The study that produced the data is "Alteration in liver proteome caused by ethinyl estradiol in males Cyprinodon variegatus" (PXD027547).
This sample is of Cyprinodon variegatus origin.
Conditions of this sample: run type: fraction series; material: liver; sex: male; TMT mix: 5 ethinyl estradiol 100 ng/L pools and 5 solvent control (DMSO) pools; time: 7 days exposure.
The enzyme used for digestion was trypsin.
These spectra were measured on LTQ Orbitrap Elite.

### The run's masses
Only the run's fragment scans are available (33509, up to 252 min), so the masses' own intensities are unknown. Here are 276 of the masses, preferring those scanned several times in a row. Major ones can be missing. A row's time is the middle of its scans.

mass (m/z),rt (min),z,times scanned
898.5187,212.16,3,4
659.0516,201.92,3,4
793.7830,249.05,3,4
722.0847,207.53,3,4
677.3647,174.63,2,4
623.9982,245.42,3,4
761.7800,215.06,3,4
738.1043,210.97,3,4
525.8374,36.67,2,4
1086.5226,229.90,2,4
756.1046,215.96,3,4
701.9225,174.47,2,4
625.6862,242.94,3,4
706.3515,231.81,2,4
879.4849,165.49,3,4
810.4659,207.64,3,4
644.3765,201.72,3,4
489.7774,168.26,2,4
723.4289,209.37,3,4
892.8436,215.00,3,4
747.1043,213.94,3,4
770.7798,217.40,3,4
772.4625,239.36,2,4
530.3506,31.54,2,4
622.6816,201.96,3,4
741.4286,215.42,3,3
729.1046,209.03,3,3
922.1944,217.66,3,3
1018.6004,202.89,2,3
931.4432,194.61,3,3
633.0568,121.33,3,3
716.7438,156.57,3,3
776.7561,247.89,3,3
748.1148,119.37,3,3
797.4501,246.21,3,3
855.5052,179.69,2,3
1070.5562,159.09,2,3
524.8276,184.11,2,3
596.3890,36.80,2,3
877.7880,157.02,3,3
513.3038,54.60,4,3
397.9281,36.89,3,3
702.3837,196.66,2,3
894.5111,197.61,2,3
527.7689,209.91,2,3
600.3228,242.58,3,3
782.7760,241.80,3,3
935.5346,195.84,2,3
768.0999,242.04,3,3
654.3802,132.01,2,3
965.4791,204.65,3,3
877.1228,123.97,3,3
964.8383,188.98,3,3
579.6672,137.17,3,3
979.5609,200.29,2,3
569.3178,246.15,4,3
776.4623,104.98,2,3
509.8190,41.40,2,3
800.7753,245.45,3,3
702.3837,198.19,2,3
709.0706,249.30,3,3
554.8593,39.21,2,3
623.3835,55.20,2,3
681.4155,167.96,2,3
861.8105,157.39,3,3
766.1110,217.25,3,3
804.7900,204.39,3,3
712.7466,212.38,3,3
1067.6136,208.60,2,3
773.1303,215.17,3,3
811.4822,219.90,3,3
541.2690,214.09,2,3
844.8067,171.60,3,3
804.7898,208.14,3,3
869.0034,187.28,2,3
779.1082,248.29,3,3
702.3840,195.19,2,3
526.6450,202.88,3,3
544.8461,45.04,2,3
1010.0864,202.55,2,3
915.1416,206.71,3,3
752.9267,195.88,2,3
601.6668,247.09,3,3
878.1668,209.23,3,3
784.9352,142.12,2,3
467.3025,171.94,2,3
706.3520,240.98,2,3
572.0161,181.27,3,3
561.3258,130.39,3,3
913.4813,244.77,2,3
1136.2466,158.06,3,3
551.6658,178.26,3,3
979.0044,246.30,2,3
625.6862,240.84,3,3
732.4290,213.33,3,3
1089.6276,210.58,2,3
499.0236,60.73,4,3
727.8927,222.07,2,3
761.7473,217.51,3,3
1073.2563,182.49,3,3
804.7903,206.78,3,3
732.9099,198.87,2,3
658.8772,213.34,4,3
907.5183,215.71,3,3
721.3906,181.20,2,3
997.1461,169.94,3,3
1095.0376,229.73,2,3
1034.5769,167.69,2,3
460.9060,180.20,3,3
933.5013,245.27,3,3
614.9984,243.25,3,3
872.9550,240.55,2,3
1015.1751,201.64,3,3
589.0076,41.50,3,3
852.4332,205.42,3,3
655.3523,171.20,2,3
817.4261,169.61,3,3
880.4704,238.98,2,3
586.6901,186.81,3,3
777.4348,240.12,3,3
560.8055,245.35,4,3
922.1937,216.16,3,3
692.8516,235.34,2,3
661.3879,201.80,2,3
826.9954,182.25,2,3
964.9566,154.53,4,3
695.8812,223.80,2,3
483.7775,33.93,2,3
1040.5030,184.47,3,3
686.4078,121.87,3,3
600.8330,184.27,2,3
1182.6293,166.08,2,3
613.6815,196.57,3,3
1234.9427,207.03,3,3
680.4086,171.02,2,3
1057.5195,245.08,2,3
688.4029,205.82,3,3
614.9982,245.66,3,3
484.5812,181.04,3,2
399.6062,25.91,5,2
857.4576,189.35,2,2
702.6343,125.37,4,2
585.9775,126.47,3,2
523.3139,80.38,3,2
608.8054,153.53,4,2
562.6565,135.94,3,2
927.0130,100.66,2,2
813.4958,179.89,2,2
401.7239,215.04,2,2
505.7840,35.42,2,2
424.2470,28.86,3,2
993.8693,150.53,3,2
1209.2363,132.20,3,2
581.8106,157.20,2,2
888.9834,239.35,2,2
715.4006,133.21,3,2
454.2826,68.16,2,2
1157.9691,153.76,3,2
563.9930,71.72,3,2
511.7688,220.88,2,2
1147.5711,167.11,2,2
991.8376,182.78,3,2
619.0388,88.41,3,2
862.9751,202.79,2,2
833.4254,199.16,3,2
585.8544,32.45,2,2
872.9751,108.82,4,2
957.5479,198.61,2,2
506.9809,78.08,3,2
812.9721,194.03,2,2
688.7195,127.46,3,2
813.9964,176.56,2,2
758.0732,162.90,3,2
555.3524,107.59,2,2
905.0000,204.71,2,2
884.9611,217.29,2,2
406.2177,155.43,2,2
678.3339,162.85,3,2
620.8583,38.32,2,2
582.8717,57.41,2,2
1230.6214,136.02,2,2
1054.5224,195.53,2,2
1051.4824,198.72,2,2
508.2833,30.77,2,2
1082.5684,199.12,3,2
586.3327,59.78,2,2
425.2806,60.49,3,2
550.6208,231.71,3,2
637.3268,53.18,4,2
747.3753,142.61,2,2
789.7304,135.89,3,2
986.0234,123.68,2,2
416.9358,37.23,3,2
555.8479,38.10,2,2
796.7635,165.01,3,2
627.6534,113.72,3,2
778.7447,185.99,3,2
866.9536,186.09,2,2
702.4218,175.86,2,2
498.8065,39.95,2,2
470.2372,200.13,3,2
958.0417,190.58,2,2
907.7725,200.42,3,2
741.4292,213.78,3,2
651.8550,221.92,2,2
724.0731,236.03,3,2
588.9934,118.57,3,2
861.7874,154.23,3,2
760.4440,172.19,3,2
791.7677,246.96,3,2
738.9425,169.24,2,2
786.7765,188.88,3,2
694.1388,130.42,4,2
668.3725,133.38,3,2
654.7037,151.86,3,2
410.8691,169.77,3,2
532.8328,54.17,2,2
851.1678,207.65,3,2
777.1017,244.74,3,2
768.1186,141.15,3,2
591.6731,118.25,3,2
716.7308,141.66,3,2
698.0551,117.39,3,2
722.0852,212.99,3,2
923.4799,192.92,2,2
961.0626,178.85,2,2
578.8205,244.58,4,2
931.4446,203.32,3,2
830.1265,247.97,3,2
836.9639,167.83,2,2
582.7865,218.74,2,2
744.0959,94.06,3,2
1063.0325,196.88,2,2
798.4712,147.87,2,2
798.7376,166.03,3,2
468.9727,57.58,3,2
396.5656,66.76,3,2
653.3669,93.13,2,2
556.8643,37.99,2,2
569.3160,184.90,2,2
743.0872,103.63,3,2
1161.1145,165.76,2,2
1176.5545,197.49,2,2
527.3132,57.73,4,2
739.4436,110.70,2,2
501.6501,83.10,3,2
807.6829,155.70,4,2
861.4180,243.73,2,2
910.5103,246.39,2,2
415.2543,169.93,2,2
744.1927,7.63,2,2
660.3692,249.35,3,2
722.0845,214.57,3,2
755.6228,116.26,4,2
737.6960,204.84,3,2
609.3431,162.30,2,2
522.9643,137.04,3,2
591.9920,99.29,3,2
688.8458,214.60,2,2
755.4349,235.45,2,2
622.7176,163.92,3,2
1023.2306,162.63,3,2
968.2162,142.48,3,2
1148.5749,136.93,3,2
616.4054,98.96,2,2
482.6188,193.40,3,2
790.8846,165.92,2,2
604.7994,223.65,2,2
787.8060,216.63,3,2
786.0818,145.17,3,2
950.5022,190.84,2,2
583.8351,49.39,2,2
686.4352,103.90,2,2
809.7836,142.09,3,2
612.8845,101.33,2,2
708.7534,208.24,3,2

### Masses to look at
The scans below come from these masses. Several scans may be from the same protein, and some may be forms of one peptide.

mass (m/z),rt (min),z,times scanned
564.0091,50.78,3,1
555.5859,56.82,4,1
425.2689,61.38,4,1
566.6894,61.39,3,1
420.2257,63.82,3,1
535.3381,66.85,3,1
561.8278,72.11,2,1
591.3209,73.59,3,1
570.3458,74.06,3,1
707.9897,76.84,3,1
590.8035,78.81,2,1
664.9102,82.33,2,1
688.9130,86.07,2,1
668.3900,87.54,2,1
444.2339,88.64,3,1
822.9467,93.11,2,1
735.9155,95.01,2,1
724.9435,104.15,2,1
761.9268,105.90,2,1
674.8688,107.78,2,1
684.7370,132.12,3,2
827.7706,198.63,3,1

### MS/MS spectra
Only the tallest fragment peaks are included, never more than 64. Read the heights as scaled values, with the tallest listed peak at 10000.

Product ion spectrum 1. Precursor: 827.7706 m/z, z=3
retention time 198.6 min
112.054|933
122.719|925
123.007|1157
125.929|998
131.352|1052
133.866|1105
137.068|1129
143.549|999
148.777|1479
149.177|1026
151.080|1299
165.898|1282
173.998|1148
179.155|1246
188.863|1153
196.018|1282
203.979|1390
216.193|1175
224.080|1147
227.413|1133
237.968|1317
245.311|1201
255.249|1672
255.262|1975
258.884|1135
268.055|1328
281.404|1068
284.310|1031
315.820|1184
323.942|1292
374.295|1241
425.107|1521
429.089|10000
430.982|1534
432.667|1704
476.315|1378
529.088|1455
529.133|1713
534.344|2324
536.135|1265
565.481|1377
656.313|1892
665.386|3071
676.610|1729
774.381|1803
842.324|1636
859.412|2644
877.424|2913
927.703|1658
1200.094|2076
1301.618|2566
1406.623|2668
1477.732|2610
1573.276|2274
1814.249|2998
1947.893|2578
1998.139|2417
Explained peaks: y3 +TGK(+229.16) = 534.344, y4 +M = 665.386, b6 = 877.424, b11 = 1406.623, b6-18 = 859.412
ID: (+229.16)-ADC(+57.02)TLSIGDEDLLALMTGK(+229.16) [0.60]
From: Sterol carrier protein 2 (A0A3Q2CYW3), if the peptide is right

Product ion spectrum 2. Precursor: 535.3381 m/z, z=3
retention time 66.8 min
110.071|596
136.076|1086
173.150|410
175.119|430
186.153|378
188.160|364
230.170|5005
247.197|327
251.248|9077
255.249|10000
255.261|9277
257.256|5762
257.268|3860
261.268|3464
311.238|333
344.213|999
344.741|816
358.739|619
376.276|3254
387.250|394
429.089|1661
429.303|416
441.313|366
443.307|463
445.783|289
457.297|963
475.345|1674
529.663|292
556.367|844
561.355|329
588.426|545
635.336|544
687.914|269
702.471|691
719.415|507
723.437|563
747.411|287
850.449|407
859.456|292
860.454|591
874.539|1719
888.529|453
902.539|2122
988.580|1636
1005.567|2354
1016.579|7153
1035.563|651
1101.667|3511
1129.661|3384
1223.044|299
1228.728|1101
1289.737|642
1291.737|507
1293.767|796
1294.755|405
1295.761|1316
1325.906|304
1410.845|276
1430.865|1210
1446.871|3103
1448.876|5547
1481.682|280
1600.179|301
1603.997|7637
Explained peaks: y1 +K(+229.16) = 376.276, y2 +V = 475.345, y3 +L = 588.426, y4 +N = 702.471, y6 +GE = 888.529, b2(2+) +(+229.16)-K(+229.16)E = 358.739, b3(2+) +G = 387.250, b4 +E = 902.539, b5 +N = 1016.579, b6 +L = 1129.661, b7 +V = 1228.728, a4 = 874.539, a5 = 988.580, a6 = 1101.667, precursor-17(3+) = 529.663, precursor = 1603.997, cleaved tag = 230.170
ID: (+229.16)-K(+229.16)EGENLVK(+229.16) [0.99]
From: Sterol carrier protein 2 (A0A3Q2CYW3)

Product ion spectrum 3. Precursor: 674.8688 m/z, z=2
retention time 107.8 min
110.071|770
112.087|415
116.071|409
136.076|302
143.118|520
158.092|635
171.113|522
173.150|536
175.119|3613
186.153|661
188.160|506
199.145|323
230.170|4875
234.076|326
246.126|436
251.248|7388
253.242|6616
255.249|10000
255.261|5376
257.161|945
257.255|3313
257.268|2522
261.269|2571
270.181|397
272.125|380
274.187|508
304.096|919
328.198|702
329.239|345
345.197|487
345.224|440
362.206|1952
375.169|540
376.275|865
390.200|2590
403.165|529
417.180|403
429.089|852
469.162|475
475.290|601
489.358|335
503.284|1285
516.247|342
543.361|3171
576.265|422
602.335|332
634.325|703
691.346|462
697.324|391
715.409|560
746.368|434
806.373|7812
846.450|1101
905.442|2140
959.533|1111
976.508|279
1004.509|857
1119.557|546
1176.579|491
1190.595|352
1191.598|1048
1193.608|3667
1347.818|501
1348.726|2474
Explained peaks: y1 +R = 175.119, y2 +V = 274.187, y3 +A = 345.224, y5 +VV = 543.361, y7 +GD = 715.409, y8 +M = 846.450, y9 +I = 959.533, b1 +(+229.16)-C(+57.02) = 390.200, b2 +I = 503.284, b3 +M = 634.325, b4 +G = 691.346, b5 +D = 806.373, b6 +V = 905.442, b7 +V = 1004.509, y1-17 = 158.092, y2-17 = 257.161, y3-17 = 328.198, a1 = 362.206, a2 = 475.290, a7 = 976.508, precursor = 1348.726, internal-VVA = 270.181, internal-GDV = 272.125, internal-MGD = 304.096, internal-MGDV = 403.165, internal-IMGD = 417.180, imm. R-17 = 112.087, cleaved tag = 230.170
ID: (+229.16)-C(+57.02)IMGDVVAVR [0.99]
From: Cellular retinoic acid-binding protein 1 (A0A3Q2CAK9)

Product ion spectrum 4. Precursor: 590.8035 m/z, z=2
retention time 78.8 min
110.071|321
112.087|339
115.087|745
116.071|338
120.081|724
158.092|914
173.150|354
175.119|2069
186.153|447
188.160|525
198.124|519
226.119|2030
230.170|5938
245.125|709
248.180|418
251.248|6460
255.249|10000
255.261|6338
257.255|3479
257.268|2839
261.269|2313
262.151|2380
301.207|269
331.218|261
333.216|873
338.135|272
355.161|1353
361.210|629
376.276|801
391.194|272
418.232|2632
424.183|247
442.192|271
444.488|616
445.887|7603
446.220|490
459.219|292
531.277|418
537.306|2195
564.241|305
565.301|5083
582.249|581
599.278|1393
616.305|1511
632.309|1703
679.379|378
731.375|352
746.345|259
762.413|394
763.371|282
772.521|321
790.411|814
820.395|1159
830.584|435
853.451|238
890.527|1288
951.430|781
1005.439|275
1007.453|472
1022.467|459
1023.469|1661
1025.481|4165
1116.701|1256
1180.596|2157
Explained peaks: y1 +R = 175.119, y2 +S = 262.151, y3 +E = 391.194, y5 +PQ = 616.305, y6 +F = 763.371, y7 +G = 820.395, b1 +(+229.16)-M = 361.210, b2 +G = 418.232, b3 +F = 565.301, b5 +PQ = 790.411, y1-17 = 158.092, y2-17 = 245.125, y5-17 = 599.278, y6-17 = 746.345, a1 = 333.216, a3 = 537.306, a5 = 762.413, precursor = 1180.596, internal-PQE = 355.161, internal-PQES = 442.192, imm. R-17 = 112.087, imm. F = 120.081, cleaved tag = 230.170
ID: (+229.16)-MGFPQESR [0.99]
From: Sterol carrier protein 2 (A0A3Q2CYW3)

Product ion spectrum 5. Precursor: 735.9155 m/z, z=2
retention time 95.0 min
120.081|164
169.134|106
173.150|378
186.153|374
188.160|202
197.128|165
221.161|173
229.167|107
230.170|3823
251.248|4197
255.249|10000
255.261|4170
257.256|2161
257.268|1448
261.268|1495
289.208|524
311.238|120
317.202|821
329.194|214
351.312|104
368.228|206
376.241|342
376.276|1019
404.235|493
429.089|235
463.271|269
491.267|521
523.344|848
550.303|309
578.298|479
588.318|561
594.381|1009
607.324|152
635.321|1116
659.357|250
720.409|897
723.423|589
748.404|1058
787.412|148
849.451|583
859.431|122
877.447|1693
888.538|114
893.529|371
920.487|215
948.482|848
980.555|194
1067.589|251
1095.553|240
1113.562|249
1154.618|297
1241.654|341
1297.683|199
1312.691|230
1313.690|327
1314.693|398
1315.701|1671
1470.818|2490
Explained peaks: y1 +K(+229.16) = 376.276, y2 +F = 523.344, y3 +A = 594.381, y4 +E = 723.423, y6 +GL = 893.529, y7 +S = 980.555, y8 +S = 1067.589, y9 +S = 1154.618, b1 +(+229.16)-S = 317.202, b2 +S = 404.235, b3 +S = 491.267, b4 +S = 578.298, b5 +G = 635.321, b6 +L = 748.404, b7 +E = 877.447, b8 +A = 948.482, b9 +F = 1095.553, b7-18 = 859.431, a1 = 289.208, a2 = 376.241, a3 = 463.271, a4 = 550.303, a5 = 607.324, a6 = 720.409, a7 = 849.451, a8 = 920.487, precursor = 1470.818, imm. F = 120.081, cleaved tag = 230.170
ID: (+229.16)-SSSSGLEAFK(+229.16) [0.99]
From: Sterol carrier protein 2 (A0A3Q2CYW3)

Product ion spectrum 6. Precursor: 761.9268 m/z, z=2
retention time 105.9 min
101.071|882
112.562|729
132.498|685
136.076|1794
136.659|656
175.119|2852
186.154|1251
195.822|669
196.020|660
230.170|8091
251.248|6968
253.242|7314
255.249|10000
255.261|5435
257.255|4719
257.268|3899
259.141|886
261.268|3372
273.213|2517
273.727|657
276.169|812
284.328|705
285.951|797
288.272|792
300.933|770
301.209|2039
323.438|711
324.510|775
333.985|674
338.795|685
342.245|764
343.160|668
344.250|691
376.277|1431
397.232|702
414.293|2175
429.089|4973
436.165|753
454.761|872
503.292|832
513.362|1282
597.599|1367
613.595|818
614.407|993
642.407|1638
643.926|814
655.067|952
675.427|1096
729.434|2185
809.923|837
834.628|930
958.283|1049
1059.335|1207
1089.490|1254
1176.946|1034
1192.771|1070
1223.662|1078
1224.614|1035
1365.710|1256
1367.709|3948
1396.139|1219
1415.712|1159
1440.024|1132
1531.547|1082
Explained peaks: y1 +R = 175.119, y2 +T = 276.169, y4 +NL = 503.292, b1 +(+229.16)-A = 301.209, b2 +L = 414.293, b3 +V = 513.362, b4 +E = 642.407, b5 +S = 729.434, y2-17 = 259.141, a1 = 273.213, a4 = 614.407, imm. Q = 101.071, imm. Y = 136.076, cleaved tag = 230.170
ID: (+229.16)-ALVESYQNLTR [0.99]
From: Abl-interactor 1a (A0A3Q2DXP2)

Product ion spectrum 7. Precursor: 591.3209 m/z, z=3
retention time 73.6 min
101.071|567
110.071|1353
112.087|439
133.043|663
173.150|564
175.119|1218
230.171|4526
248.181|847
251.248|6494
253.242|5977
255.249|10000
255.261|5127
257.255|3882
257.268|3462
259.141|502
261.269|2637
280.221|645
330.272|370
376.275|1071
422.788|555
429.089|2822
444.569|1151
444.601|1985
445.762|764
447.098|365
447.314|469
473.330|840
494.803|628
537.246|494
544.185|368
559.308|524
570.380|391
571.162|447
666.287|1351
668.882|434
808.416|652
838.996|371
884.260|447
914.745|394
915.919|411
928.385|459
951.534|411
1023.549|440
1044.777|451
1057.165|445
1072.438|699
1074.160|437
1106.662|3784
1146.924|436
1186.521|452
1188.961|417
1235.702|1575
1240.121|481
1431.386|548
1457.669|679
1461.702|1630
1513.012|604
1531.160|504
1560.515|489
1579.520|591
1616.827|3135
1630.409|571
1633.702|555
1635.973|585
Explained peaks: y1 +R = 175.119, y4 +TC(+57.02)T = 537.246, y5 +E = 666.287, y7 +FD = 928.385, y9 +GS = 1072.438, b4(2+) = 422.788, b6 +FD = 1106.662, b7 +E = 1235.702, b8(2+) +T = 668.882, y2-17 = 259.141, imm. R-17 = 112.087, imm. C(cam) = 133.043, cleaved tag = 230.171
ID: (+229.16)-K(+229.16)IGSFDETC(+57.02)TR [0.90]
From: 3-phosphoinositide-dependent protein kinase 1 (A0A3Q2DK81)

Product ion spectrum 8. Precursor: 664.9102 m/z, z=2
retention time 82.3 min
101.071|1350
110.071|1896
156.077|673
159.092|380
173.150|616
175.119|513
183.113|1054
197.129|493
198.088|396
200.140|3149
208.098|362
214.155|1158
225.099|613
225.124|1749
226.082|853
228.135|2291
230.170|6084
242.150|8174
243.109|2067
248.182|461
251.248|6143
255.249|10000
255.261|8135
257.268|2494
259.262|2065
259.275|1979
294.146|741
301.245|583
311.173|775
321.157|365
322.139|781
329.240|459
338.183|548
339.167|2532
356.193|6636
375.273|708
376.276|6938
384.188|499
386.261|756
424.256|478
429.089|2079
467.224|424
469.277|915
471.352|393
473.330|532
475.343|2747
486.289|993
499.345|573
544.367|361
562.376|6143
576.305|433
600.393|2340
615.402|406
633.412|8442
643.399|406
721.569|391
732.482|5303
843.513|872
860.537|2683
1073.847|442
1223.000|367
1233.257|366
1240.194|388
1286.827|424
Explained peaks: y1 +K(+229.16) = 376.276, y2 +V = 475.343, y3 +S = 562.376, y4 +A = 633.412, y5 +V = 732.482, y6 +Q = 860.537, b2 +LQ = 242.150, b3 +N = 356.193, b4 +L = 469.277, y3-18 = 544.367, y4-18 = 615.402, y6-17 = 843.513, b2-17 = 225.124, b3-18 = 338.183, b3-17 = 339.167, a2 = 214.155, internal-NL-28 = 200.140, internal-NL = 228.135, internal-QN = 243.109, imm. Q = 101.071, cleaved tag = 230.170
ID: LQNLQVASVK(+229.16) [0.99]
From: Sterol carrier protein 2 (A0A3Q2CYW3)

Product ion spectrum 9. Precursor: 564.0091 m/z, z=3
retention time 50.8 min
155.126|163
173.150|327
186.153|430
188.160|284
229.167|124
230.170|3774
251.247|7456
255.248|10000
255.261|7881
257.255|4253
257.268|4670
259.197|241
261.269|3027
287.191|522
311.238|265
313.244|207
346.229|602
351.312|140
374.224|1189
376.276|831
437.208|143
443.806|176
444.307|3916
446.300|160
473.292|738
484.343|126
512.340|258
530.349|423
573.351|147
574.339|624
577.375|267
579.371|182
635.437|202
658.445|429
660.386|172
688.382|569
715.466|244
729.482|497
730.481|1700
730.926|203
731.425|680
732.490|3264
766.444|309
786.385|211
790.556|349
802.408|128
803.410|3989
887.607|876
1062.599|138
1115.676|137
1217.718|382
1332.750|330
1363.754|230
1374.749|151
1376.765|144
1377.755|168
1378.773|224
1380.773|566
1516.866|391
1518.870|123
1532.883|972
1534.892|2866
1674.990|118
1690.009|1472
Explained peaks: y1 +K(+229.16) = 376.276, y3 +GK(+229.16) = 790.556, y4 +P = 887.607, y4(2+) = 444.307, y7 +TND = 1217.718, b1 +(+229.16)-G = 287.191, b2 +S = 374.224, b3 +V = 473.292, b4 +T = 574.339, b5 +N = 688.382, b6 +D = 803.410, b6-17 = 786.385, a1 = 259.197, a2 = 346.229, a5 = 660.386, precursor = 1690.009, cleaved tag = 230.170
ID: (+229.16)-GSVTNDPGK(+229.16)K(+229.16) [0.99]
From: Sterol carrier protein 2 (A0A3Q2CYW3)

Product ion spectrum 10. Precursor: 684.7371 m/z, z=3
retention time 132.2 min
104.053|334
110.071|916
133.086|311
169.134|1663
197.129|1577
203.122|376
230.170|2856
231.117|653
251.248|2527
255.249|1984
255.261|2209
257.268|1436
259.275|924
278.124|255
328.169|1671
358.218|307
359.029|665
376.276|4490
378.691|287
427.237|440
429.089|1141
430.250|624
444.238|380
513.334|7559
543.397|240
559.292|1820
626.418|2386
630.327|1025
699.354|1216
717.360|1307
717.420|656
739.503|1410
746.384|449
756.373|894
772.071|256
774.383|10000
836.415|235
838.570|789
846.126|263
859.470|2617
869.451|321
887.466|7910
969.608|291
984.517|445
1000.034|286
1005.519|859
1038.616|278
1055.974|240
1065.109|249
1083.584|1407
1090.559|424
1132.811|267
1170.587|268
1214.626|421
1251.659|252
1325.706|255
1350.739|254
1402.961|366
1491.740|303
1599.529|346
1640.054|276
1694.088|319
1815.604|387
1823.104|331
Explained peaks: y1 +K(+229.16) = 376.276, y2 +H = 513.334, y3 +I = 626.418, y4 +I = 739.503, y5 +V = 838.570, y6 +M = 969.608, b2 +(+229.16)-EA = 430.250, b3 +E = 559.292, b4 +A = 630.327, b5 +S = 717.360, b6 +G = 774.383, b7 +L = 887.466, b8 +P = 984.517, b9 +V = 1083.584, b10 +M = 1214.626, b5-18 = 699.354, b6-18 = 756.373, b7-18 = 869.451, a6 = 746.384, a7 = 859.470, internal-PV-28 = 169.134, internal-PV = 197.129, internal-VM-28 = 203.122, internal-VM = 231.117, internal-PVM = 328.169, internal-PVMV = 427.237, imm. M = 104.053, imm. H = 110.071, cleaved tag = 230.170
ID: (+229.16)-EAEASGLPVMVIIHK(+229.16) [0.99]
From: Thioredoxin domain-containing protein 12 (A0A3Q2D0S1)

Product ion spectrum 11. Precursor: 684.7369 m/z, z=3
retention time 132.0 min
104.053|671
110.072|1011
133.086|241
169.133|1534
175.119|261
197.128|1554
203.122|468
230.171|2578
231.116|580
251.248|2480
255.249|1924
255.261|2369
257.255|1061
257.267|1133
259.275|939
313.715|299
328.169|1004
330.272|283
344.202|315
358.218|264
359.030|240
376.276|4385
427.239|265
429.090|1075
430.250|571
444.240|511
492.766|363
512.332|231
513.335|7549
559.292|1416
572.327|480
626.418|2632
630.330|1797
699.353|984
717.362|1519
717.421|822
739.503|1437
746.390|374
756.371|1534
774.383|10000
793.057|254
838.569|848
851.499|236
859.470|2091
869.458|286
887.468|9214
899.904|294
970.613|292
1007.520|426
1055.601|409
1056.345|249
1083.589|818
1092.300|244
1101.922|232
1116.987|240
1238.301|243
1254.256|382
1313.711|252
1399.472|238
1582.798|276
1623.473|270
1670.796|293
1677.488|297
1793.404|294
Same precursor as scan 10 and at about the same time. Recurring here: scan 10's b6, b7, b9, y1, y2, y3, y4 and y5.
Explained peaks: y1 +K(+229.16) = 376.276, y2 +H = 513.335, y3 +I = 626.418, y3(2+) = 313.715, y4 +I = 739.503, y5 +V = 838.569, b2 +(+229.16)-EA = 430.250, b3 +E = 559.292, b4 +A = 630.330, b5 +S = 717.362, b6 +G = 774.383, b7 +L = 887.468, b9 +PV = 1083.589, b5-18 = 699.353, b6-18 = 756.371, b7-18 = 869.458, a6 = 746.390, a7 = 859.470, a9 = 1055.601, internal-PV-28 = 169.133, internal-PV = 197.128, internal-VM-28 = 203.122, internal-VM = 231.116, internal-PVM = 328.169, internal-MVI = 344.202, internal-PVMV = 427.239, imm. M = 104.053, imm. H = 110.072, cleaved tag = 230.171
ID: (+229.16)-EAEASGLPVMVIIHK(+229.16) [0.99]
From: Thioredoxin domain-containing protein 12 (A0A3Q2D0S1)

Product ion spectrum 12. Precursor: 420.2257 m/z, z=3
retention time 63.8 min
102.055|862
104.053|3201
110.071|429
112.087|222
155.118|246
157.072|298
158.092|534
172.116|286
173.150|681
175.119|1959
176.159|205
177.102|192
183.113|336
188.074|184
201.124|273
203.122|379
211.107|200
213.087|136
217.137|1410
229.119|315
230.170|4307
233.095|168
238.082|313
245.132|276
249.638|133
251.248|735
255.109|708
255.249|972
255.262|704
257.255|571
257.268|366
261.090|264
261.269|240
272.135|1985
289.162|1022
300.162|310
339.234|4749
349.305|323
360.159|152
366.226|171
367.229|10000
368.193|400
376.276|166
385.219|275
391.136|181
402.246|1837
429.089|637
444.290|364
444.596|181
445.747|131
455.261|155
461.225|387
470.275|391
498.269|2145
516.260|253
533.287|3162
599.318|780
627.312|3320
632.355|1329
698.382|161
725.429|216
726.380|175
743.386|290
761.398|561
Explained peaks: y1 +R = 175.119, y2 +N = 289.162, y3 +I = 402.246, y4 +M = 533.287, y5 +V = 632.355, y6 +E = 761.398, b1 +(+229.16)-H = 367.229, b2 +M = 498.269, b2(2+) = 249.638, b3 +E = 627.312, b4 +V = 726.380, y1-17 = 158.092, y2-17 = 272.135, y3-17 = 385.219, y4-17 = 516.260, y6-18 = 743.386, a1 = 339.234, a2 = 470.275, a3 = 599.318, a4 = 698.382, internal-EV-28 = 201.124, internal-EV-18 = 211.107, internal-MI-28 = 217.137, internal-EV = 229.119, internal-ME-28 = 233.095, internal-MI = 245.132, internal-ME = 261.090, internal-MEV = 360.159, imm. E = 102.055, imm. M = 104.053, imm. H = 110.071, imm. R-17 = 112.087, cleaved tag = 230.170
ID: (+229.16)-HMEVMINR [0.99]
From: Sterol carrier protein 2 (A0A3Q2CYW3)

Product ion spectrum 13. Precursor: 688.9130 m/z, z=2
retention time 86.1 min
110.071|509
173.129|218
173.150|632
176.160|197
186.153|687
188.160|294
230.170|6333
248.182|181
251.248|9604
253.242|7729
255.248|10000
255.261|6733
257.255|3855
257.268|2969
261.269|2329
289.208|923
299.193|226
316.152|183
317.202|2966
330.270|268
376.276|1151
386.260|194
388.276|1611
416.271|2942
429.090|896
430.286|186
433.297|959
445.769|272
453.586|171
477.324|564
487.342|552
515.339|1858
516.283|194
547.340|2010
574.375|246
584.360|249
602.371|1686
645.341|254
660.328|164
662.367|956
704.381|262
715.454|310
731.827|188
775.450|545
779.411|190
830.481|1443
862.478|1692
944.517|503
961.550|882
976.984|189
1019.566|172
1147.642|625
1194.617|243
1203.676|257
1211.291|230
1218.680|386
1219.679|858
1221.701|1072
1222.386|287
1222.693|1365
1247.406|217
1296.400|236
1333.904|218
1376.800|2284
Explained peaks: y1 +K(+229.16) = 376.276, y2 +G = 433.297, y3 +N = 547.340, y4 +D = 662.367, y5 +L = 775.450, y6 +S = 862.478, y7 +V = 961.550, b1 +(+229.16)-S = 317.202, b2 +V = 416.271, b3 +V = 515.339, b4 +S = 602.371, b5 +L = 715.454, b6 +D = 830.481, b7 +N = 944.517, y4-17 = 645.341, b4-18 = 584.360, a1 = 289.208, a2 = 388.276, a3 = 487.342, a4 = 574.375, internal-SLD = 316.152, cleaved tag = 230.170
ID: (+229.16)-SVVSLDNGK(+229.16) [0.99]
From: Cellular retinoic acid-binding protein 1 (A0A3Q2CAK9)

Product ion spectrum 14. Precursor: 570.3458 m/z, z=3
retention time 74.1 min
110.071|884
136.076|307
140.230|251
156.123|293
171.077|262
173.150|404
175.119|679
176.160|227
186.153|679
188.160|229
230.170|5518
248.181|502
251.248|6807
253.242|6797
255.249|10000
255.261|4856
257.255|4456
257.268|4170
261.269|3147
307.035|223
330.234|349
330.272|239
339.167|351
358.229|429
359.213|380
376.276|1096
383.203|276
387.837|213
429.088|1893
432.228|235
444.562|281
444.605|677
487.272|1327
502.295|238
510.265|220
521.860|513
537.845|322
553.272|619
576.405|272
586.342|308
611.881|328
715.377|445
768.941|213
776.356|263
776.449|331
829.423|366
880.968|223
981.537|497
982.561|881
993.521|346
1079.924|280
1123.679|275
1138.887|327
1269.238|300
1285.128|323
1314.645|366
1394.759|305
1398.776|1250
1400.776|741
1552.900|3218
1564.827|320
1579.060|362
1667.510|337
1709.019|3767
Explained peaks: y1 +K(+229.16) = 376.276, y5 = 1123.679, y6(2+) +V = 611.881, b1 +(+229.16)-Q = 358.229, b2 +E = 487.272, b3 +V = 586.342, b4 +E = 715.377, b5 +N = 829.423, a1 = 330.234, precursor = 1709.019, cleaved tag = 230.170
ID: (+229.16)-QEVENFK(+229.16)K(+229.16) [0.90]
From: La ribonucleoprotein 1, translational regulator (A0A3Q2DJB8)

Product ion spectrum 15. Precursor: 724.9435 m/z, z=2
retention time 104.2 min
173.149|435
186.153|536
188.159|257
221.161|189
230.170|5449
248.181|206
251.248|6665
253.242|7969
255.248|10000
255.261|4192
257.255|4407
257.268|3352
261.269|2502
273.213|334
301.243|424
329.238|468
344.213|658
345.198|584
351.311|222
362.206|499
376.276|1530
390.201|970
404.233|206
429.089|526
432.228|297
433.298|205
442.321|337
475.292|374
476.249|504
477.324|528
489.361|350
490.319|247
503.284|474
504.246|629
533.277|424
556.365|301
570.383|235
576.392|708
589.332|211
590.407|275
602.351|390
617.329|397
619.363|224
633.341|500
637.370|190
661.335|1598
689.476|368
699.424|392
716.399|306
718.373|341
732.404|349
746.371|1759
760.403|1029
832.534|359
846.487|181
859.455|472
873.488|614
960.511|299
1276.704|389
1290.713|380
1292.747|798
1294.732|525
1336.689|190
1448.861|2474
Explained peaks: y1 +K(+229.16) = 376.276, y2 +L = 489.361, y3 +S = 576.392, y4 +L = 689.476, b1 +(+229.16)-D = 345.198, b2 +S = 432.228, b3 +T = 533.277, b4 +Q = 661.335, b5 +V = 760.403, b6 +L = 873.488, b7 +S = 960.511, a2 = 404.233, a4 = 633.341, a5 = 732.404, cleaved tag = 230.170
ID: (+229.16)-DSTQVLSLK(+229.16) [0.90]
From: Small integral membrane protein 12 (A0A3Q2GQD3)
Likely interfering peptide: (+229.16)-NC(+57.02)IEIITK(+229.16) (2+, m/z 724.94): y2 = 477.324, b2 = 504.246, y3 = 590.407, b3 = 617.329, b4 = 746.371, y5 = 832.534, b5 = 859.455

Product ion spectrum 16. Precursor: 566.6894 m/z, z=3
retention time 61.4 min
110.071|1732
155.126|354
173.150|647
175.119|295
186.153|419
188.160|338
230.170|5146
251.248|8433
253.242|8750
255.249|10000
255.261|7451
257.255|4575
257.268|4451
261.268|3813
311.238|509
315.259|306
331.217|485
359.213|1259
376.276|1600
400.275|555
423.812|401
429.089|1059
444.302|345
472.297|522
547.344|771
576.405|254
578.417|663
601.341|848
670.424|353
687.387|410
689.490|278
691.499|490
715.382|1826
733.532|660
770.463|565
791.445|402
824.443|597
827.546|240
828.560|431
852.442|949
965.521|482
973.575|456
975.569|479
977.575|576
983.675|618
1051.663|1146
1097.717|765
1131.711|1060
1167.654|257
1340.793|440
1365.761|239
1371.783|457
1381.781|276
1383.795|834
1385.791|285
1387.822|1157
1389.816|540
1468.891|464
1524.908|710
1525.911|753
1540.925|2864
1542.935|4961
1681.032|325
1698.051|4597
Explained peaks: y1 +K(+229.16) = 376.276, y2 +K(+229.16) = 733.532, y3(2+) +L = 423.812, y4 +H = 983.675, y5 +N = 1097.717, y7(2+) +IE = 670.424, b1 +(+229.16)-E = 359.213, b2 +I = 472.297, b3 +E = 601.341, b4 +N = 715.382, b5 +H = 852.442, b6 +L = 965.521, a1 = 331.217, a2 = 444.302, a4 = 687.387, a5 = 824.443, precursor = 1698.051, imm. H = 110.071, cleaved tag = 230.170
ID: (+229.16)-EIENHLK(+229.16)K(+229.16) [0.90]
From: Sterol carrier protein 2 (A0A3Q2CYW3)

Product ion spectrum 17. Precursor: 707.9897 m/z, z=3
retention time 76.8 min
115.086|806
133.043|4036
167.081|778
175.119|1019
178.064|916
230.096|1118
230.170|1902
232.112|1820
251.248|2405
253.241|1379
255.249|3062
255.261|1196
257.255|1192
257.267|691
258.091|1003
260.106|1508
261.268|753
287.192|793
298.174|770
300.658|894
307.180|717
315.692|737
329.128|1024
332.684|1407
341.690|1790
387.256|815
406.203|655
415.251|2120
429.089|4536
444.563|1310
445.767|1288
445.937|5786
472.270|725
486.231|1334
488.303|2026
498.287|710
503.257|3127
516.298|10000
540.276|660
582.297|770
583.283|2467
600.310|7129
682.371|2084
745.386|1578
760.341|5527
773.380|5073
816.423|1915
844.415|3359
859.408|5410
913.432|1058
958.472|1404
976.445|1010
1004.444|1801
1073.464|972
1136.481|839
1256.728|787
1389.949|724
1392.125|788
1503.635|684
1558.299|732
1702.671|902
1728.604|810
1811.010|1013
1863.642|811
Explained peaks: y1 +R = 175.119, y4 +SGS = 406.203, y5 +P = 503.257, y6 +P = 600.310, y6(2+) = 300.658, y7 +C(+57.02) = 760.341, y8 +V = 859.408, y9 +V = 958.472, b1 +(+229.16)-G = 287.192, b2 +Q = 415.251, b3 +T = 516.298, b5 +PC(+57.02) = 773.380, b6 +A = 844.415, b7 +C(+57.02) = 1004.444, y5-17 = 486.231, y6-18 = 582.297, y6-17 = 583.283, b3-18 = 498.287, a2 = 387.256, a3 = 488.303, a5 = 745.386, a6 = 816.423, internal-PC(+57.02)-28 = 230.096, internal-C(+57.02)V-28 = 232.112, internal-PC(+57.02) = 258.091, internal-C(+57.02)V = 260.106, internal-PC(+57.02)A = 329.128, imm. C(cam) = 133.043, cleaved tag = 230.170
ID: (+229.16)-GQTPC(+57.02)AC(+57.02)C(+57.02)VVC(+57.02)PPSGSR [0.99]
From: Ketohexokinase (A0A3Q2CV54)

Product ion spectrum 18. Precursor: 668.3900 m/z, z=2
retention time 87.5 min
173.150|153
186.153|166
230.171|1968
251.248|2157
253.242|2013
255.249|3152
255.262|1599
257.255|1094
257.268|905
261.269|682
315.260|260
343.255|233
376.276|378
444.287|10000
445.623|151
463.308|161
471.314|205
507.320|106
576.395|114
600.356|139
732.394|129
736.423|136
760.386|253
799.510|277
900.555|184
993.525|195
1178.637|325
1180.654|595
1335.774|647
Explained peaks: y1 +K(+229.16) = 376.276, y2 +S = 463.308, y3 +L = 576.395, y4 +C(+57.02) = 736.423, y6 +QE = 993.525, b1 +(+229.16)-L = 343.255, b2 +Q = 471.314, b3 +E = 600.356, b4 +C(+57.02) = 760.386, a1 = 315.260, a4 = 732.394, precursor = 1335.774, cleaved tag = 230.171
ID: (+229.16)-LQEC(+57.02)LSK(+229.16) [0.90]
From: La ribonucleoprotein 1, translational regulator (A0A3Q2DJB8)

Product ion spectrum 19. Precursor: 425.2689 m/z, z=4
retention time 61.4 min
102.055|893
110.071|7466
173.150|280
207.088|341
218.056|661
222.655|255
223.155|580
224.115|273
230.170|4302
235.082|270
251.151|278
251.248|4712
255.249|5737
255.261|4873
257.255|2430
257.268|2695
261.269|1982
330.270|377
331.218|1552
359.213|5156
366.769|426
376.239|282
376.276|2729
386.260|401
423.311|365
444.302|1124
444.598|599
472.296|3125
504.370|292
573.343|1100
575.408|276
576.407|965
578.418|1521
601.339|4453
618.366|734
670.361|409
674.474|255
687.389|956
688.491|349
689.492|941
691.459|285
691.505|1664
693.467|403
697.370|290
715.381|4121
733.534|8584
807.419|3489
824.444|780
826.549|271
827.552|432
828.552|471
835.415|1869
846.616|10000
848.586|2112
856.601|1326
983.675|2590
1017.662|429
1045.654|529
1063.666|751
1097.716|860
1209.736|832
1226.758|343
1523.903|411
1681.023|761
Same neutral mass as scan 16, at another charge and at about the same time. Recurring here: that scan's b1, b2, b3, b4, y1, y2, y4 and y5.
Explained peaks: y1 +K(+229.16) = 376.276, y2 +K(+229.16) = 733.534, y3 +L = 846.616, y4 +H = 983.675, y5 +N = 1097.716, y6 +E = 1226.758, b1 +(+229.16)-E = 359.213, b2 +I = 472.296, b3 +E = 601.339, b4 +N = 715.381, y6-17 = 1209.736, b4-18 = 697.370, b5-17 = 835.415, a1 = 331.218, a2 = 444.302, a3 = 573.343, a4 = 687.389, internal-HL-28 = 223.155, internal-HL = 251.151, imm. E = 102.055, imm. H = 110.071, cleaved tag = 230.170
ID: (+229.16)-EIENHLK(+229.16)K(+229.16) [0.99]
From: Sterol carrier protein 2 (A0A3Q2CYW3)

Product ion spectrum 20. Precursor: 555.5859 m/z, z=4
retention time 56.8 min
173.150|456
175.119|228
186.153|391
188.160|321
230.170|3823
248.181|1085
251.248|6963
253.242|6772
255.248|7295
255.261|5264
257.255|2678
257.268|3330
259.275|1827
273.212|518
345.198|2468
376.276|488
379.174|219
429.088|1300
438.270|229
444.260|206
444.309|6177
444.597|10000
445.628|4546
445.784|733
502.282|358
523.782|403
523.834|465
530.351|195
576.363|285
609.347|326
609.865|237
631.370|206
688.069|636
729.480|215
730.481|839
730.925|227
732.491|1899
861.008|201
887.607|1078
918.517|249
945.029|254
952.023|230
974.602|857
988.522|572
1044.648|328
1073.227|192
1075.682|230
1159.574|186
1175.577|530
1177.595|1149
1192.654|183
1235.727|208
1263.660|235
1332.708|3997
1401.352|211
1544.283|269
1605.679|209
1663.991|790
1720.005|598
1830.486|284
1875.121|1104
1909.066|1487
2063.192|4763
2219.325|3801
Explained peaks: y1 +K(+229.16) = 376.276, y4 +PGK(+229.16) = 887.607, y4(2+) = 444.309, y10(2+) = 730.925, y12 +GK(+229.16) = 1875.121, b1 +(+229.16)-N(+0.98) = 345.198, b8(2+) = 609.347, b9 +D = 1332.708, precursor = 2219.325, cleaved tag = 230.170
ID: (+229.16)-N(+0.98)GK(+229.16)GSVTNDPGK(+229.16)K(+229.16) [0.40]
From: Sterol carrier protein 2 (A0A3Q2CYW3), if the peptide is right

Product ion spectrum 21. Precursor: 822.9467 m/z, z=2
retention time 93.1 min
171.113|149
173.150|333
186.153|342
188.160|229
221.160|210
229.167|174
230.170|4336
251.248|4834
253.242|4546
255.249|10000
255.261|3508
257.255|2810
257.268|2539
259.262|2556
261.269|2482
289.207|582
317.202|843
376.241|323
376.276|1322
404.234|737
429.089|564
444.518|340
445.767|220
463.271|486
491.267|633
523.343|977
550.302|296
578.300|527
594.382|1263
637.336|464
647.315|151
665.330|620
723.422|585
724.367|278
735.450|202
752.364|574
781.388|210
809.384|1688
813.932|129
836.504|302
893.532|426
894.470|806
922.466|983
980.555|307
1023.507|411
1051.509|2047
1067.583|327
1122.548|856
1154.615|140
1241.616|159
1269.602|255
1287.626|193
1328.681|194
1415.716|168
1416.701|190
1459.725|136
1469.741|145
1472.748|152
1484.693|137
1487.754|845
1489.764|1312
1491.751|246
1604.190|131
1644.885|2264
Relative to scan 5, the neutral mass is about 174.06 Da heavier. Shared peaks include that scan's y1, y2, y3, y4, y6, y7, y8 and y9. Moved by the same mass: scan 5's b5 to 809.384 (b7 here), b6 to 922.466 (b8 here), b7 to 1051.509 (b9 here), b8 to 1122.548 (b10 here), b9 to 1269.602 (b11 here).
Explained peaks: y1 +K(+229.16) = 376.276, y2 +F = 523.343, y3 +A = 594.382, y4 +E = 723.422, y5 +L = 836.504, y6 +G = 893.532, y7 +S = 980.555, y8 +S = 1067.583, y9 +S = 1154.615, y11 +SS = 1328.681, b1 +(+229.16)-S = 317.202, b2 +S = 404.234, b3 +S = 491.267, b4 +S = 578.300, b5 +S = 665.330, b6 +S = 752.364, b7 +G = 809.384, b8 +L = 922.466, b9 +E = 1051.509, b10 +A = 1122.548, b11 +F = 1269.602, b5-18 = 647.315, a1 = 289.207, a2 = 376.241, a3 = 463.271, a4 = 550.302, a5 = 637.336, a6 = 724.367, a7 = 781.388, a8 = 894.470, a11 = 1241.616, precursor-18(2+) = 813.932, precursor = 1644.885, cleaved tag = 230.170
ID: (+229.16)-SSSSSSGLEAFK(+229.16) [0.99]
From: Sterol carrier protein 2 (A0A3Q2CYW3)

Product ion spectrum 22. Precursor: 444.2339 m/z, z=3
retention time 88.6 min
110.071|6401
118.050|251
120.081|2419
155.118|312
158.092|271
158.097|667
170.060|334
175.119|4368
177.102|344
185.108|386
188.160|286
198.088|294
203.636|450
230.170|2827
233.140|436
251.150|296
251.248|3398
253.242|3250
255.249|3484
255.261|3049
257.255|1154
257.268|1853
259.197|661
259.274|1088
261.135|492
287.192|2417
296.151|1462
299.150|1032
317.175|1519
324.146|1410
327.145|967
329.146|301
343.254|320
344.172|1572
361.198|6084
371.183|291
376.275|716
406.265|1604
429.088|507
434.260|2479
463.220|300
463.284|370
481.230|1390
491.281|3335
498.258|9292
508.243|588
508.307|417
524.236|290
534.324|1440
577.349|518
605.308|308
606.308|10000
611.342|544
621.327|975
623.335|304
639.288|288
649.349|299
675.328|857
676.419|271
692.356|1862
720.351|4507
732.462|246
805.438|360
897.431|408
Explained peaks: y1 +R = 175.119, y2 +W = 361.198, y3 +H = 498.258, y4 +I = 611.342, y7 +GDN = 897.431, b1 +(+229.16)-G = 287.192, b2 +F = 434.260, b3 +G = 491.281, b4 +D = 606.308, b5 +N = 720.351, y1-17 = 158.092, y2-17 = 344.172, y3-17 = 481.230, a1 = 259.197, a2 = 406.265, a3 = 463.284, a5 = 692.356, internal-IH = 251.150, internal-HW-28 = 296.151, internal-HW = 324.146, imm. H = 110.071, imm. F = 120.081, cleaved tag = 230.170
ID: (+229.16)-GFGDNIHWR [0.99]
From: Thioredoxin domain-containing protein 12 (A0A3Q2D0S1)

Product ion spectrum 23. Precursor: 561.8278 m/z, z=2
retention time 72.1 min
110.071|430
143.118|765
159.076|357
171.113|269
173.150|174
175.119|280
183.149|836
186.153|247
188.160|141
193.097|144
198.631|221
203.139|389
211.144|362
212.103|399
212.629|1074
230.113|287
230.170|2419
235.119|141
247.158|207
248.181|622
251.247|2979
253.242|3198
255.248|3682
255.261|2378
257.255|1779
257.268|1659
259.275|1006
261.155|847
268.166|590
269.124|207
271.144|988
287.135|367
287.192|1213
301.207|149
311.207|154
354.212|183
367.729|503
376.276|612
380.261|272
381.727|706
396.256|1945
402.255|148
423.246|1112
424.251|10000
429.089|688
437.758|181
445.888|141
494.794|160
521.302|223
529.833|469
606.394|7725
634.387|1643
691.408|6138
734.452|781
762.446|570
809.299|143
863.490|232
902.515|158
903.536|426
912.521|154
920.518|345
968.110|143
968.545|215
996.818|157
Explained peaks: y2 +LA = 203.139, b1 +(+229.16)-G = 287.192, b2 +H = 424.251, b3 +P = 521.302, b4 +L = 634.387, b5 +G = 691.408, b6 +A = 762.446, b6(2+) = 381.727, b7 +T = 863.490, b8 +G = 920.518, b7-18(2+) = 423.246, a2 = 396.256, a4 = 606.394, a6 = 734.452, internal-GAT-18 = 212.103, internal-GAT = 230.113, internal-PLG = 268.166, internal-GATG = 287.135, imm. H = 110.071, cleaved tag = 230.170
ID: (+229.16)-GHPLGATGLA [0.99]
From: Sterol carrier protein 2 (A0A3Q2CYW3)

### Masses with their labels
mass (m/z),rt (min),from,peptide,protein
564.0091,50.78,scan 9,(+229.16)-GSVTNDPGK(+229.16)K(+229.16),Sterol carrier protein 2 (A0A3Q2CYW3)
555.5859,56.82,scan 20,(+229.16)-N(+0.98)GK(+229.16)GSVTNDPGK(+229.16)K(+229.16) (only a guess),"Sterol carrier protein 2 (A0A3Q2CYW3), if the peptide is right"
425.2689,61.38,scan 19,(+229.16)-EIENHLK(+229.16)K(+229.16),Sterol carrier protein 2 (A0A3Q2CYW3)
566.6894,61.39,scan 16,(+229.16)-EIENHLK(+229.16)K(+229.16),Sterol carrier protein 2 (A0A3Q2CYW3)
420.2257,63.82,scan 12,(+229.16)-HMEVMINR,Sterol carrier protein 2 (A0A3Q2CYW3)
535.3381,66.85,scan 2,(+229.16)-K(+229.16)EGENLVK(+229.16),Sterol carrier protein 2 (A0A3Q2CYW3)
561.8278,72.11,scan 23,(+229.16)-GHPLGATGLA,Sterol carrier protein 2 (A0A3Q2CYW3)
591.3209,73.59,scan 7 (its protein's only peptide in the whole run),(+229.16)-K(+229.16)IGSFDETC(+57.02)TR,3-phosphoinositide-dependent protein kinase 1 (A0A3Q2DK81) (rests on one peptide)
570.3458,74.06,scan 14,(+229.16)-QEVENFK(+229.16)K(+229.16),"La ribonucleoprotein 1, translational regulator (A0A3Q2DJB8)"
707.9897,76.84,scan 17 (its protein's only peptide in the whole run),(+229.16)-GQTPC(+57.02)AC(+57.02)C(+57.02)VVC(+57.02)PPSGSR,Ketohexokinase (A0A3Q2CV54) (rests on one peptide)
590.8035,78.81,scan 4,(+229.16)-MGFPQESR,Sterol carrier protein 2 (A0A3Q2CYW3)
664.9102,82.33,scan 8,LQNLQVASVK(+229.16),Sterol carrier protein 2 (A0A3Q2CYW3)
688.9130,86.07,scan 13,(+229.16)-SVVSLDNGK(+229.16),Cellular retinoic acid-binding protein 1 (A0A3Q2CAK9)
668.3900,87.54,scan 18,(+229.16)-LQEC(+57.02)LSK(+229.16),"La ribonucleoprotein 1, translational regulator (A0A3Q2DJB8)"
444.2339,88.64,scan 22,(+229.16)-GFGDNIHWR,Thioredoxin domain-containing protein 12 (A0A3Q2D0S1)
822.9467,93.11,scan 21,(+229.16)-SSSSSSGLEAFK(+229.16),Sterol carrier protein 2 (A0A3Q2CYW3)
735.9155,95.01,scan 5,(+229.16)-SSSSGLEAFK(+229.16),Sterol carrier protein 2 (A0A3Q2CYW3)
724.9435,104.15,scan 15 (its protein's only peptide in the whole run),(+229.16)-DSTQVLSLK(+229.16),Small integral membrane protein 12 (A0A3Q2GQD3) (rests on one peptide)
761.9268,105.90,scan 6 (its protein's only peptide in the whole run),(+229.16)-ALVESYQNLTR,Abl-interactor 1a (A0A3Q2DXP2) (rests on one peptide)
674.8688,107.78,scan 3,(+229.16)-C(+57.02)IMGDVVAVR,Cellular retinoic acid-binding protein 1 (A0A3Q2CAK9)
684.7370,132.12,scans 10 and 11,(+229.16)-EAEASGLPVMVIIHK(+229.16),Thioredoxin domain-containing protein 12 (A0A3Q2D0S1)
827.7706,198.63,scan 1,(+229.16)-ADC(+57.02)TLSIGDEDLLALMTGK(+229.16) (uncertain),"Sterol carrier protein 2 (A0A3Q2CYW3), if the peptide is right"

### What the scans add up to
- Scans 2, 4, 5, 8, 9, 12, 16, 19, 21 and 23: 9 peptides of Sterol carrier protein 2 (A0A3Q2CYW3). These scans cover residues 135-142, 346-355, 397-404, 412-423, 430-444, 474-483 and 526-535 of its 538 residues. Scans 1 and 20 may belong here too.
- Scans 3 and 13: 2 peptides of Cellular retinoic acid-binding protein 1 (A0A3Q2CAK9). These scans cover residues 84-92 and 119-128 of its 133 residues.
- Scans 10, 11 and 22: 2 peptides of Thioredoxin domain-containing protein 12 (A0A3Q2D0S1). These scans cover residues 34-42 and 50-64 of its 173 residues.
- Scans 14 and 18: 2 peptides of La ribonucleoprotein 1, translational regulator (A0A3Q2DJB8). These scans cover residues 698-705 and 1007-1013 of its 1100 residues.